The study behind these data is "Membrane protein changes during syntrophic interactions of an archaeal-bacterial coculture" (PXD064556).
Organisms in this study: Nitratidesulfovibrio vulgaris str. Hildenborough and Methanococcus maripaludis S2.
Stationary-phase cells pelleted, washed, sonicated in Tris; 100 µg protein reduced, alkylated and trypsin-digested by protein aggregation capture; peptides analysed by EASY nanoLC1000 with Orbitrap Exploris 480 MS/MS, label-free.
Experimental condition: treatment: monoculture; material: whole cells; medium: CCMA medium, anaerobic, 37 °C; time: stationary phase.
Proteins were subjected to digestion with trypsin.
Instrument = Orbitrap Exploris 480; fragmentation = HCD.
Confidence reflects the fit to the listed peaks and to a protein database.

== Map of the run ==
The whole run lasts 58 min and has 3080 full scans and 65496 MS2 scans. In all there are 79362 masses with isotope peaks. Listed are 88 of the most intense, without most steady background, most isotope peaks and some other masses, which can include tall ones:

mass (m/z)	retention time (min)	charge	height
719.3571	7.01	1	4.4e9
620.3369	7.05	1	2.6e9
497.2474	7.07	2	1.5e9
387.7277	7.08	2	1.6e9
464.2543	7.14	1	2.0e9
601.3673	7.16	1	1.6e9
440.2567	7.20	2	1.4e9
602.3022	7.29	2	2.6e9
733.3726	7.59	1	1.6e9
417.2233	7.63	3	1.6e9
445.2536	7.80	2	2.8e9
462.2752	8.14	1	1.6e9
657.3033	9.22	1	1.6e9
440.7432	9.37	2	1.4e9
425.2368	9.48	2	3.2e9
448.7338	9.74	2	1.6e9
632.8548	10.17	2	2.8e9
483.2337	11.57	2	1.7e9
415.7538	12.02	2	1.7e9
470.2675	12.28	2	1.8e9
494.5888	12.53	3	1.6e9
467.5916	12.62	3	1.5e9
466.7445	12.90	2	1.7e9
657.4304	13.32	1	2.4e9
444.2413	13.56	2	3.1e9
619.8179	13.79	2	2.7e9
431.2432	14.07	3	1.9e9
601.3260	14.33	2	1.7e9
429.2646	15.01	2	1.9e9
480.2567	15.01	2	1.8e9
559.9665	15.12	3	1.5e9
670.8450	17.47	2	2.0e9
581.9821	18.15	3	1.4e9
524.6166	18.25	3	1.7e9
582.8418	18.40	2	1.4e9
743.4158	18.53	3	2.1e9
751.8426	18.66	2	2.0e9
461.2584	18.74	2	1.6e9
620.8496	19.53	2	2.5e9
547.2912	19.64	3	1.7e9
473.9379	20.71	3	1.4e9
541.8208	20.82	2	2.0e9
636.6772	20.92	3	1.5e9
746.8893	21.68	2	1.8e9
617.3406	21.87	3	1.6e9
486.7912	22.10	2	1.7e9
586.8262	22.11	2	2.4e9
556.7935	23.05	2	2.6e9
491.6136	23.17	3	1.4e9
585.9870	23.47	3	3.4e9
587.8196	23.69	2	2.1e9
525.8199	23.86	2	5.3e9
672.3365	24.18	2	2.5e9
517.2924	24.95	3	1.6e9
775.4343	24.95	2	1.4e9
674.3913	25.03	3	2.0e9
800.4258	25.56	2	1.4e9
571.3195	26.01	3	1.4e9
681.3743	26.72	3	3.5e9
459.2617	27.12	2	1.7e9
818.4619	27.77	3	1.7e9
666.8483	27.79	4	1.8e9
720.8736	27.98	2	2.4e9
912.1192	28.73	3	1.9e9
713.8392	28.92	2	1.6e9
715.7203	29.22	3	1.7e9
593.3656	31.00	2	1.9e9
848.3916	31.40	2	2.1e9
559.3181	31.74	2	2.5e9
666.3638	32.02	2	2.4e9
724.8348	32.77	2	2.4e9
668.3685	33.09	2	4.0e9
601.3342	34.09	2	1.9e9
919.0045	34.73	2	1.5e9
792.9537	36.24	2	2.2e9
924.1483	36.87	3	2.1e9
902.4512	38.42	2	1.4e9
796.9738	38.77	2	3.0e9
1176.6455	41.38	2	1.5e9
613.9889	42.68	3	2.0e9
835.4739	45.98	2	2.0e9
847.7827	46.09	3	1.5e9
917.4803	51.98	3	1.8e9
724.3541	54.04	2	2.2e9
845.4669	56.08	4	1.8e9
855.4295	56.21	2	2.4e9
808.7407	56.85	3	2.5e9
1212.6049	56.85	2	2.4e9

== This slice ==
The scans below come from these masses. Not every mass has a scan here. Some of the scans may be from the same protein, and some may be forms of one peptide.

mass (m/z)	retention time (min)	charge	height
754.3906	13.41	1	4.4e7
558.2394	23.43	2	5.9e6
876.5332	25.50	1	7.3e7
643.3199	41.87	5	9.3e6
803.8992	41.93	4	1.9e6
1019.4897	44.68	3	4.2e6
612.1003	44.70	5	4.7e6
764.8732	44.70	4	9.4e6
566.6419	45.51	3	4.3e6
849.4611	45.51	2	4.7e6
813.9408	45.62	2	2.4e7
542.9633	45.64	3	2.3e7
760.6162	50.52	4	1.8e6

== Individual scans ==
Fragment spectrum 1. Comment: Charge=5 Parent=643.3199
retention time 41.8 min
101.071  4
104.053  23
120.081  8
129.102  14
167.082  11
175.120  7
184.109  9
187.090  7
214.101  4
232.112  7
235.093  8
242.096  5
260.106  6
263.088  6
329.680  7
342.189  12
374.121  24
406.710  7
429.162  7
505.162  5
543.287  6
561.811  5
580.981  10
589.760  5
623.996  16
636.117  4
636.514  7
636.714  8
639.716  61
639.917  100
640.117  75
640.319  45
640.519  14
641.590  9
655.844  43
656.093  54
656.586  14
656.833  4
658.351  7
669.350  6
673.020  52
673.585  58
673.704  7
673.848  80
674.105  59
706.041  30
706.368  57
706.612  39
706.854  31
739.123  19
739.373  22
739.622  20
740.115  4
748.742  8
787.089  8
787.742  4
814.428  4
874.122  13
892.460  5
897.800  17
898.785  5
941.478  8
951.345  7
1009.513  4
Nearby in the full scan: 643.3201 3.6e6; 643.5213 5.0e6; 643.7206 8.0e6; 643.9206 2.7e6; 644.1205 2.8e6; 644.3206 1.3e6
Fragment ions: 101.071 (a1+), 104.053 (immonium M), 120.081 (immonium F), 175.120 (y1+), 232.112 (a2+), 235.093 (int(MM-CO)), 242.096 (b2-H2O+), 260.106 (b2+), 263.088 (int(MM)), 342.189 (y5++), 374.121 (b3-NH3+), 406.710 (y6++), 505.162 (b4-NH3+), 543.287 (y13+++), 580.981 (y14+++), 589.760 (b11-H2O++), 623.996 (y15+++), 639.716 (precursor-H2O^5), 639.917 (precursor-NH3^5), 640.117 (precursor-NH3^5 iso1), 640.319 (precursor-NH3^5 iso2), 640.519 (precursor-NH3^5 iso3), 673.020 (y16+++), 706.041 (y17+++), 706.368 (y11-NH3++), 748.742 (y18+++), 787.089 (y19+++), 814.428 (y13++), 874.122 (y22+++), 897.800 (y23+++), 941.478 (y24+++), 951.345 (b9-H2O+)
Top candidate: QMMMAGGFDKVFEIAQIFRAEEHNTRR - firm, 99%
From: Aspartate--tRNA(Asp/Asn) ligase (aspS, Q6LWU0)

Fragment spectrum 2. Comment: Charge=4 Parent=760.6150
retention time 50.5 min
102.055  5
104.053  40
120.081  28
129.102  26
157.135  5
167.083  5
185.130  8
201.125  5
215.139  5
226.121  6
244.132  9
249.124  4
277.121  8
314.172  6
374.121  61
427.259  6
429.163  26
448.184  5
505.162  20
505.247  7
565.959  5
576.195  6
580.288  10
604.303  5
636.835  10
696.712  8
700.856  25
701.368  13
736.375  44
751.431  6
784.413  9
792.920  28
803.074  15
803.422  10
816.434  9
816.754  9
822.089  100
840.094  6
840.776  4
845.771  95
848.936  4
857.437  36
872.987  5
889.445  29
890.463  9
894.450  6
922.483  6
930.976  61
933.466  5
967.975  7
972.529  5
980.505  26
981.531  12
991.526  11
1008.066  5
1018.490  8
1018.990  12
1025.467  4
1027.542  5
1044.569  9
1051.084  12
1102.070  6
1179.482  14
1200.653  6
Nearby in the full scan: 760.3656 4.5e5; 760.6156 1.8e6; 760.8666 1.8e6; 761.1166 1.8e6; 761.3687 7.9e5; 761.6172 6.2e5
Fragment ions: 102.055 (immonium E), 104.053 (immonium M), 120.081 (immonium F), 157.135 (int(IA-CO)), 185.130 (int(IA)), 249.124 (int(FE-CO)), 277.121 (int(FE)), 314.172 (int(EIA)), 374.121 (b3+), 505.162 (b4+), 576.195 (b5+), 580.288 (y9++), 636.835 (y10++), 696.712 (y17+++), 700.856 (y11++), 736.375 (y12++), 784.413 (y13-NH3++), 792.920 (y13++), 803.074 (y20+++), 822.089 (y21+++), 845.771 (y22+++), 848.936 (y14-NH3++), 857.437 (y14++), 889.445 (y23+++), 930.976 (y15++), 980.505 (y16++), 1044.569 (y17++), 1102.070 (y18++), 1179.482 (b11+)
Top candidate: (pyro)-QMMMAGGFDKVFEIAQIFRAEEHNTR - firm, 99%
From: Aspartate--tRNA(Asp/Asn) ligase (aspS, Q6LWU0)

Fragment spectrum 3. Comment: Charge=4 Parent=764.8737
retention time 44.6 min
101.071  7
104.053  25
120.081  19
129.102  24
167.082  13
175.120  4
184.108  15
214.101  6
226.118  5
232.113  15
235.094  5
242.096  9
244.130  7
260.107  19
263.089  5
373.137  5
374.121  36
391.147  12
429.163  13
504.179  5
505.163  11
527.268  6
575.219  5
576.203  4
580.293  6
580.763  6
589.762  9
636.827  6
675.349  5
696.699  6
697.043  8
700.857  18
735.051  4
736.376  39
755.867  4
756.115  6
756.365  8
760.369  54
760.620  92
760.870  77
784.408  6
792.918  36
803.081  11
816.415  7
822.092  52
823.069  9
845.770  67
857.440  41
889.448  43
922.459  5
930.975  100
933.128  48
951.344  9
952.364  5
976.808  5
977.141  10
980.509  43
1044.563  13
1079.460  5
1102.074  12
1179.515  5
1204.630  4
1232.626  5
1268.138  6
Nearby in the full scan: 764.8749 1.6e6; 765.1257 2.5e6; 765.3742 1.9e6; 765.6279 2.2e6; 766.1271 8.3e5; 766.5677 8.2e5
Relative to scan 2, the neutral mass is about 17.03 Da heavier. The peaks in common include that scan's y16++, y17++, y17+++, y18++, y20+++, y21+++, y22+++ and y23+++. Shifted by that mass: scan 2's b3+ to 391.147.
Fragment ions: 101.071 (a1+), 104.053 (immonium M), 120.081 (immonium F), 175.120 (y1+), 232.113 (a2+), 235.094 (int(MM-CO)), 242.096 (b2-H2O+), 244.130 (int(DK)), 260.107 (b2+), 263.089 (int(MM)), 373.137 (b3-H2O+), 374.121 (b3-NH3+), 391.147 (b3+), 504.179 (b4-H2O+), 505.163 (b4-NH3+), 527.268 (y4+), 575.219 (b5-H2O+), 576.203 (b5-NH3+), 589.762 (b11-H2O++), 636.827 (y10++), 696.699 (y17+++), 700.857 (y11++), 735.051 (y18+++), 736.376 (y12++), 760.369 (precursor-H2O++++), 760.620 (precursor-NH3++++), 760.870 (precursor-NH3++++ iso1), 784.408 (y13-NH3++), 792.918 (y13++), 803.081 (y20+++), 822.092 (y21+++), 845.770 (y22+++), 857.440 (y14++), 889.448 (y23+++), 922.459 (y15-NH3++), 930.975 (y15++), 933.128 (y24+++), 976.808 (y25+++), 977.141 (y25+++ iso1), 980.509 (y16++), 1044.563 (y17++), 1079.460 (b10-H2O+), 1102.074 (y18++), 1179.515 (b11-NH3+), 1232.626 (y21++), 1268.138 (y22++)
Top candidate: QMMMAGGFDKVFEIAQIFRAEEHNTR - firm, 99%
From: Aspartate--tRNA(Asp/Asn) ligase (aspS, Q6LWU0)

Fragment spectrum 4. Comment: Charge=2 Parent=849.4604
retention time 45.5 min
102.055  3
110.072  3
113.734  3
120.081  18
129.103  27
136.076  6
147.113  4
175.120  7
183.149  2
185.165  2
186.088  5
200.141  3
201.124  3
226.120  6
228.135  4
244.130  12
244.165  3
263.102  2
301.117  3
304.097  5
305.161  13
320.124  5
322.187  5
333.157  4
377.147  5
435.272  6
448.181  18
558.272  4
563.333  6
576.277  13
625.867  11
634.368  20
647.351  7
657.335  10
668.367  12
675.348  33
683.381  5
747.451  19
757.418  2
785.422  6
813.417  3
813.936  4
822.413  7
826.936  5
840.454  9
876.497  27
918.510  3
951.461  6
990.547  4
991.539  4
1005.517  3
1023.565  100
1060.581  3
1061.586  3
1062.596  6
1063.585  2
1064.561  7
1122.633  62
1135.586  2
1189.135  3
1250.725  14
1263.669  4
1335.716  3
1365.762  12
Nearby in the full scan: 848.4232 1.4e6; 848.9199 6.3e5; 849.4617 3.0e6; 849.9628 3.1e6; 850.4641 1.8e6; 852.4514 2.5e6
Fragment ions: 102.055 (immonium E), 120.081 (immonium F), 175.120 (y1+), 186.088 (b3+), 244.130 (int(DK)), 263.102 (int(FD)), 305.161 (y2-NH3+), 320.124 (int(GFD)), 322.187 (y2+), 333.157 (b4+), 377.147 (int(GGFD)), 435.272 (y3+), 448.181 (b5+), 558.272 (b6-H2O+), 563.333 (y4+), 576.277 (b6+), 625.867 (y10++), 634.368 (y5+), 647.351 (a7+), 657.335 (b7-H2O+), 675.348 (b7+), 683.381 (y11++), 747.451 (y6+), 785.422 (y13++), 813.936 (y14++), 822.413 (b8+), 840.454 (precursor-H2O++), 876.497 (y7+), 951.461 (b9+), 1023.565 (y8+), 1122.633 (y9+), 1135.586 (b11+), 1250.725 (y10+), 1365.762 (y11+)
Top candidate: AGGFDKVFEIAQIFR - firm, 99%
From: Aspartate--tRNA(Asp/Asn) ligase (aspS, Q6LWU0)

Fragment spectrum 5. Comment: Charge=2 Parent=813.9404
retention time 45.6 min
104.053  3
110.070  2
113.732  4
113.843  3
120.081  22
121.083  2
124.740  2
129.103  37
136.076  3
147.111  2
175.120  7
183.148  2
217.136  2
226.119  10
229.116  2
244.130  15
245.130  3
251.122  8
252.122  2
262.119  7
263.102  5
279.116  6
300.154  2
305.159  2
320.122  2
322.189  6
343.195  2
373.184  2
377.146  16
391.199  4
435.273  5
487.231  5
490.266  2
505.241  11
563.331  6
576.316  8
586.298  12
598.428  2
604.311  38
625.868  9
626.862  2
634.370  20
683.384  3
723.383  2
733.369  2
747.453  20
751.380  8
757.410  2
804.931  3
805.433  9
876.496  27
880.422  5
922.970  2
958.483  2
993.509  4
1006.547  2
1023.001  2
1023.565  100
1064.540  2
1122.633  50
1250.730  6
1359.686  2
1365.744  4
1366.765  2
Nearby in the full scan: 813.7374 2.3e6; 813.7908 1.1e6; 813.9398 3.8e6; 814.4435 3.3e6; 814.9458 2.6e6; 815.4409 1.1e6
Compared with scan 4, this peptide measures about 71.04 Da lighter. Recurring here: scan 4's y5+, y6+, y7+, y8+, y9+, y10+, y10++ and y11++. Shifted by that mass: that scan's b4+ to 262.119 (b3+ here), b5+ to 377.146 (b4+ here), b6+ to 505.241 (b5+ here), b7+ to 604.311 (b6+ here), b8+ to 751.380 (b7+ here).
Fragment ions: 120.081 (immonium F), 121.083 (immonium F iso1), 175.120 (y1+), 244.130 (int(DK)), 262.119 (b3+), 263.102 (int(FD)), 305.159 (y2-NH3+), 320.122 (int(GFD)), 322.189 (y2+), 377.146 (b4+), 391.199 (int(FDK)), 435.273 (y3+), 487.231 (b5-H2O+), 490.266 (int(FDKV)), 505.241 (b5+), 563.331 (y4+), 576.316 (a6+), 586.298 (b6-H2O+), 604.311 (b6+), 625.868 (y10++), 634.370 (y5+), 683.384 (y11++), 723.383 (a7+), 733.369 (b7-H2O+), 747.453 (y6+), 751.380 (b7+), 804.931 (precursor-H2O++), 876.496 (y7+), 880.422 (b8+), 993.509 (b9+), 1006.547 (y8-NH3+), 1023.565 (y8+), 1064.540 (b10+), 1122.633 (y9+), 1250.730 (y10+)
Top candidate: GGFDKVFEIAQIFR - firm, 99%
From: Aspartate--tRNA(Asp/Asn) ligase (aspS, Q6LWU0)

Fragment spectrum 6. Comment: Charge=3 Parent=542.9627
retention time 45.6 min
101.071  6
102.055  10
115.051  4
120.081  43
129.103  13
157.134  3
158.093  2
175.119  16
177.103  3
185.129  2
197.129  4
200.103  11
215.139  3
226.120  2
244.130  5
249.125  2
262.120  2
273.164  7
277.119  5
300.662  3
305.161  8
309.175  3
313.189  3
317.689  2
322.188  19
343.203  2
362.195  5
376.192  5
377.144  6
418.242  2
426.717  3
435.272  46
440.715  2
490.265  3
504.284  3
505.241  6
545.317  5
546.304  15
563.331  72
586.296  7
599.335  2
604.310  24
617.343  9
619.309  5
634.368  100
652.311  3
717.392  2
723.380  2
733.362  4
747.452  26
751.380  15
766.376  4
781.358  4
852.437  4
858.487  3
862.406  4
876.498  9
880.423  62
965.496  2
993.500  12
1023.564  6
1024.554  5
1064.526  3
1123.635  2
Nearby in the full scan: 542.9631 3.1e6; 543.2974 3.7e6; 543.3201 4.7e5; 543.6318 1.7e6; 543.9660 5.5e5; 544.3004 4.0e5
The same neutral mass as scan 5, in a different charge state and at about the same time. Recurring here: that scan's y1+, y2+, y3+, y4+, y5+, y6+, y7+ and y8+.
Fragment ions: 101.071 (immonium Q), 102.055 (immonium E), 115.051 (b2+), 120.081 (immonium F), 157.134 (int(IA-CO)), 158.093 (y1-NH3+), 175.119 (y1+), 185.129 (int(IA)), 200.103 (int(AQ)), 244.130 (int(DK)), 249.125 (int(FE-CO)), 262.120 (b3+), 277.119 (int(FE)), 305.161 (y2-NH3+), 309.175 (y5-NH3++), 313.189 (int(IAQ)), 317.689 (y5++), 322.188 (y2+), 376.192 (b7++), 377.144 (b4+), 418.242 (y3-NH3+), 435.272 (y3+), 440.715 (b8++), 490.265 (int(FDKV)), 504.284 (int(KVFE)), 505.241 (b5+), 545.317 (y4-H2O+), 546.304 (y4-NH3+), 563.331 (y4+), 586.296 (b6-H2O+), 604.310 (b6+), 617.343 (y5-NH3+), 634.368 (y5+), 723.380 (a7+), 733.362 (b7-H2O+), 747.452 (y6+), 751.380 (b7+), 858.487 (y7-H2O+), 862.406 (b8-H2O+), 876.498 (y7+), 880.423 (b8+), 993.500 (b9+), 1023.564 (y8+)
Top candidate: GGFDKVFEIAQIFR - firm, 99%
From: Aspartate--tRNA(Asp/Asn) ligase (aspS, Q6LWU0)

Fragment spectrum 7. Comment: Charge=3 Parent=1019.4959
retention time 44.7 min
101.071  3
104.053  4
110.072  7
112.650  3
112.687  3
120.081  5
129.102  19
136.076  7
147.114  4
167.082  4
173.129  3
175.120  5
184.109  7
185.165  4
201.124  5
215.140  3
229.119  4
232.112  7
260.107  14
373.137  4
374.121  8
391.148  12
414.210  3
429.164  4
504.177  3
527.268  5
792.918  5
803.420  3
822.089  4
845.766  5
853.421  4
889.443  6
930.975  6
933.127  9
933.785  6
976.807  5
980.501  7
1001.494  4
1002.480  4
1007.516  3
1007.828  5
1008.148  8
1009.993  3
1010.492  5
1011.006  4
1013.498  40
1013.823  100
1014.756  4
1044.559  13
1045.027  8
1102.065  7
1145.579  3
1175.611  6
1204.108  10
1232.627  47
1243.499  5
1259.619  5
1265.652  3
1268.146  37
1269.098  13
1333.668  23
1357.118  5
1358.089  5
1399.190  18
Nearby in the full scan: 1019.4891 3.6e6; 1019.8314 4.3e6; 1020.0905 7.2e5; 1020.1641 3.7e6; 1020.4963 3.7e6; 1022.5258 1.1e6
The same neutral mass as scan 3, at another charge and at about the same time. The peaks in common include scan 3's y16++, y17++, y18++, y21++, y22++, y23+++, y24+++ and y25+++.
Fragment ions: 101.071 (a1+), 104.053 (immonium M), 110.072 (immonium H), 120.081 (immonium F), 175.120 (y1+), 232.112 (a2+), 260.107 (b2+), 373.137 (b3-H2O+), 374.121 (b3-NH3+), 391.148 (b3+), 504.177 (b4-H2O+), 527.268 (y4+), 792.918 (y13++), 889.443 (y23+++), 930.975 (y15++), 933.127 (y24+++), 976.807 (y25+++), 980.501 (y16++), 1013.498 (precursor-H2O+++), 1013.823 (precursor-NH3+++), 1044.559 (y17++), 1102.065 (y18++), 1175.611 (y19++), 1204.108 (y20++), 1232.627 (y21++), 1259.619 (y22-NH3++), 1268.146 (y22++), 1333.668 (y23++), 1399.190 (y24++)
Top candidate: QMMMAGGFDKVFEIAQIFRAEEHNTR - firm, 99%
From: Aspartate--tRNA(Asp/Asn) ligase (aspS, Q6LWU0)

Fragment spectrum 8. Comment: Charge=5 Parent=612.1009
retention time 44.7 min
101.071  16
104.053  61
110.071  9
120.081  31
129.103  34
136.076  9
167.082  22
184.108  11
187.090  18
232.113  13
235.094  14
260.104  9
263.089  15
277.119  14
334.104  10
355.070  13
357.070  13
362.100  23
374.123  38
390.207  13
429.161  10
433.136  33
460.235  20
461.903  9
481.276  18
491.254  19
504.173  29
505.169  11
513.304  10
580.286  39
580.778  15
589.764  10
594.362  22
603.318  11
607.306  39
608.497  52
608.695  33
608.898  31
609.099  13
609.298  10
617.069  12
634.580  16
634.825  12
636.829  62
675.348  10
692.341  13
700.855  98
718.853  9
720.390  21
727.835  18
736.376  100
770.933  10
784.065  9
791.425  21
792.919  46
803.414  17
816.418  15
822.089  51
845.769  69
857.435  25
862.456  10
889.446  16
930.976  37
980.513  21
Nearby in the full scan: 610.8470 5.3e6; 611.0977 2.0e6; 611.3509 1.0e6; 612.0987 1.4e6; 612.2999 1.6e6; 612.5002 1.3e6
The same neutral mass as scan 7, at another charge and at about the same time. Shared peaks include that scan's b2+, y13++, y15++, y16++ and y23+++.
Fragment ions: 101.071 (a1+), 104.053 (immonium M), 110.071 (immonium H), 120.081 (immonium F), 232.113 (a2+), 235.094 (int(MM-CO)), 260.104 (b2+), 263.089 (int(MM)), 277.119 (int(FE)), 374.123 (b3-NH3+), 390.207 (y3+), 491.254 (y12+++), 504.173 (b4-H2O+), 505.169 (b4-NH3+), 580.286 (y9++), 589.764 (b11-H2O++), 608.497 (precursor-H2O^5), 608.695 (precursor-NH3^5), 608.898 (precursor-NH3^5 iso1), 609.099 (precursor-NH3^5 iso2), 609.298 (precursor-NH3^5 iso3), 636.829 (y10++), 692.341 (y11-NH3++), 700.855 (y11++), 736.376 (y12++), 784.065 (y19+++), 792.919 (y13++), 822.089 (y21+++), 845.769 (y22+++), 857.435 (y14++), 889.446 (y23+++), 930.976 (y15++), 980.513 (y16++)
Top candidate: QMMMAGGFDKVFEIAQIFRAEEHNTR - firm, 99%
From: Aspartate--tRNA(Asp/Asn) ligase (aspS, Q6LWU0)

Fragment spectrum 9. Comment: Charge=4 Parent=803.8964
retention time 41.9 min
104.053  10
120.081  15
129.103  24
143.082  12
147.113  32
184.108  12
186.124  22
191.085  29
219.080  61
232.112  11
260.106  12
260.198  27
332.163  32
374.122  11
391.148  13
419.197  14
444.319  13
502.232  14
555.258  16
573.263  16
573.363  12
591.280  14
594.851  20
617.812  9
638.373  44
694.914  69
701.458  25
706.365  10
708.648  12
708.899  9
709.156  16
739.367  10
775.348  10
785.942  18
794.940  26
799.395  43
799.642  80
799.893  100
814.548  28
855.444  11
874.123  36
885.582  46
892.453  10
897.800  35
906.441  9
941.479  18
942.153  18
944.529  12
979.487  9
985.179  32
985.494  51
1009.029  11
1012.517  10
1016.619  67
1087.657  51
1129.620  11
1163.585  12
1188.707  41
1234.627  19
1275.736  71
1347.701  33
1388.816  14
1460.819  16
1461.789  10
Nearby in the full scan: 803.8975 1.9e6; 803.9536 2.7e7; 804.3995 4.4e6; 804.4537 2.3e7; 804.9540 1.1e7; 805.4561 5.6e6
The same neutral mass as scan 1, at another charge and at about the same time. The peaks in common include scan 1's b2+, y22+++, y23+++ and y24+++.
Fragment ions: 104.053 (immonium M), 120.081 (immonium F), 232.112 (a2+), 260.106 (b2+), 374.122 (b3-NH3+), 391.148 (b3+), 706.365 (y11-NH3++), 799.395 (precursor-H2O++++), 799.642 (precursor-NH3++++), 799.893 (precursor-NH3++++ iso1), 874.123 (y22+++), 897.800 (y23+++), 941.479 (y24+++), 1009.029 (y16++)
Top candidate: QMMMAGGFDKVFEIAQIFRAEEHNTRR - tentative, 60%
From: Aspartate--tRNA(Asp/Asn) ligase (aspS, Q6LWU0), if the peptide is right

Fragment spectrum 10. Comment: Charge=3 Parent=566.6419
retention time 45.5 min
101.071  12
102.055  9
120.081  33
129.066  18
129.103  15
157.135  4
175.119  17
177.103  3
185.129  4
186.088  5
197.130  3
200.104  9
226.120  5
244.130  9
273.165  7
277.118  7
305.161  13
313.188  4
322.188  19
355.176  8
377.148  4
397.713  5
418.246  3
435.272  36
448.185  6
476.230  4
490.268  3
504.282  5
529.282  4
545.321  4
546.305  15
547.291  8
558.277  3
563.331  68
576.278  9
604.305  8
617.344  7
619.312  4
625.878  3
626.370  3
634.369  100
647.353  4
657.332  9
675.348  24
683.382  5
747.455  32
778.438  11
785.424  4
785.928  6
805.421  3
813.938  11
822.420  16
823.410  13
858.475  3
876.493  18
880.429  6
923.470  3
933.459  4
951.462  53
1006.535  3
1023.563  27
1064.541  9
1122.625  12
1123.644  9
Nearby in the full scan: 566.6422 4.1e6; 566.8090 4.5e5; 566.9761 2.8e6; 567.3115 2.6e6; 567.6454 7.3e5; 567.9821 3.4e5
The same neutral mass as scan 4, at another charge and at about the same time. Recurring here: that scan's y5+, y6+, y7+, y8+, y9+, y11++, y13++ and y14++.
Fragment ions: 101.071 (a2+), 102.055 (immonium E), 120.081 (immonium F), 129.066 (b2+), 157.135 (int(IA-CO)), 175.119 (y1+), 185.129 (int(IA)), 186.088 (b3+), 200.104 (int(AQ)), 244.130 (int(DK)), 277.118 (int(FE)), 305.161 (y2-NH3+), 313.188 (int(IAQ)), 322.188 (y2+), 377.148 (int(GGFD)), 418.246 (y3-NH3+), 435.272 (y3+), 448.185 (b5+), 476.230 (b9++), 490.268 (int(FDKV)), 504.282 (int(KVFE)), 545.321 (y4-H2O+), 546.305 (y4-NH3+), 558.277 (b6-H2O+), 563.331 (y4+), 576.278 (b6+), 617.344 (y5-NH3+), 634.369 (y5+), 647.353 (a7+), 657.332 (b7-H2O+), 675.348 (b7+), 683.382 (y11++), 747.455 (y6+), 785.424 (y13++), 785.928 (y13++ iso1), 805.421 (y14-NH3++), 813.938 (y14++), 822.420 (b8+), 858.475 (y7-H2O+), 876.493 (y7+), 923.470 (a9+), 933.459 (b9-H2O+), 951.462 (b9+), 1006.535 (y8-NH3+), 1023.563 (y8+), 1064.541 (b10+), 1122.625 (y9+)
Top candidate: AGGFDKVFEIAQIFR - firm, 99%
From: Aspartate--tRNA(Asp/Asn) ligase (aspS, Q6LWU0)

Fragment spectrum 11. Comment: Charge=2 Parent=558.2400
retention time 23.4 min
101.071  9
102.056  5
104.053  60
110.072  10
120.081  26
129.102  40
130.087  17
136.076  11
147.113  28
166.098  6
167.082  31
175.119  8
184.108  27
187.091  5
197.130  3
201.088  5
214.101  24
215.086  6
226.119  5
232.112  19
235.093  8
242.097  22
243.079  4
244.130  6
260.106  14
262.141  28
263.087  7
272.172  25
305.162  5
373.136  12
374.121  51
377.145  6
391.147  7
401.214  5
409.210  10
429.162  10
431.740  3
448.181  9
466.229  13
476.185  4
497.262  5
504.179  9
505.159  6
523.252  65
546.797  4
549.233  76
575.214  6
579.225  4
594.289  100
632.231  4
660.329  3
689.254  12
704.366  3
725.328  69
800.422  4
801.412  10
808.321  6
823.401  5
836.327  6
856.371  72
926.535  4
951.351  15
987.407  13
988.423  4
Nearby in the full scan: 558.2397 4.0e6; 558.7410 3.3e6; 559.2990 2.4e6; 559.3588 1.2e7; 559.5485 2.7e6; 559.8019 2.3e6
Fragment ions: 101.071 (a1+), 104.053 (immonium M), 120.081 (immonium F), 129.102 (y1-H2O+), 130.087 (y1-NH3+), 147.113 (y1+), 232.112 (a2+), 235.093 (int(MM-CO)), 242.097 (b2-H2O+), 243.079 (b2-NH3+), 244.130 (y2-H2O+), 260.106 (b2+), 262.141 (y2+), 263.087 (int(MM)), 373.136 (b3-H2O+), 374.121 (b3-NH3+), 377.145 (int(GGFD)), 391.147 (b3+), 409.210 (y3+), 466.229 (y4+), 504.179 (b4-H2O+), 505.159 (b4-NH3+), 523.252 (y5+), 549.233 (precursor-H2O++), 575.214 (b5-H2O+), 594.289 (y6+), 632.231 (b6-H2O+), 689.254 (b7-H2O+), 725.328 (y7+), 836.327 (b8-H2O+), 856.371 (y8+), 951.351 (b9-H2O+), 987.407 (y9+)
Top candidate: QMMMAGGFDK - firm, 99%
From: Aspartate--tRNA(Asp/Asn) ligase (aspS, Q6LWU0)

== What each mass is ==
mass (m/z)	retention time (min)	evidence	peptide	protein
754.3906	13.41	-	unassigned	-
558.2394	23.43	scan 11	QMMMAGGFDK	aspS
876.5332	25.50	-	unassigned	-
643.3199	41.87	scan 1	QMMMAGGFDKVFEIAQIFRAEEHNTRR	aspS
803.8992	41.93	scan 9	QMMMAGGFDKVFEIAQIFRAEEHNTRR (uncertain)	aspS, if the peptide is right
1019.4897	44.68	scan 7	QMMMAGGFDKVFEIAQIFRAEEHNTR	aspS
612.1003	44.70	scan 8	QMMMAGGFDKVFEIAQIFRAEEHNTR	aspS
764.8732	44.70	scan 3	QMMMAGGFDKVFEIAQIFRAEEHNTR	aspS
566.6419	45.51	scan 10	AGGFDKVFEIAQIFR	aspS
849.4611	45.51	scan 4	AGGFDKVFEIAQIFR	aspS
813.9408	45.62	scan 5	GGFDKVFEIAQIFR	aspS
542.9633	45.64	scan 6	GGFDKVFEIAQIFR	aspS
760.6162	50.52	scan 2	(pyro)-QMMMAGGFDKVFEIAQIFRAEEHNTR	aspS

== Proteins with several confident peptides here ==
- Scans 1, 2, 3, 4, 5, 6, 7, 8, 10 and 11: 5 peptides of Aspartate--tRNA(Asp/Asn) ligase (aspS, Q6LWU0). These scans cover residues 202-228 of its 438 residues. Scan 9 may belong here too.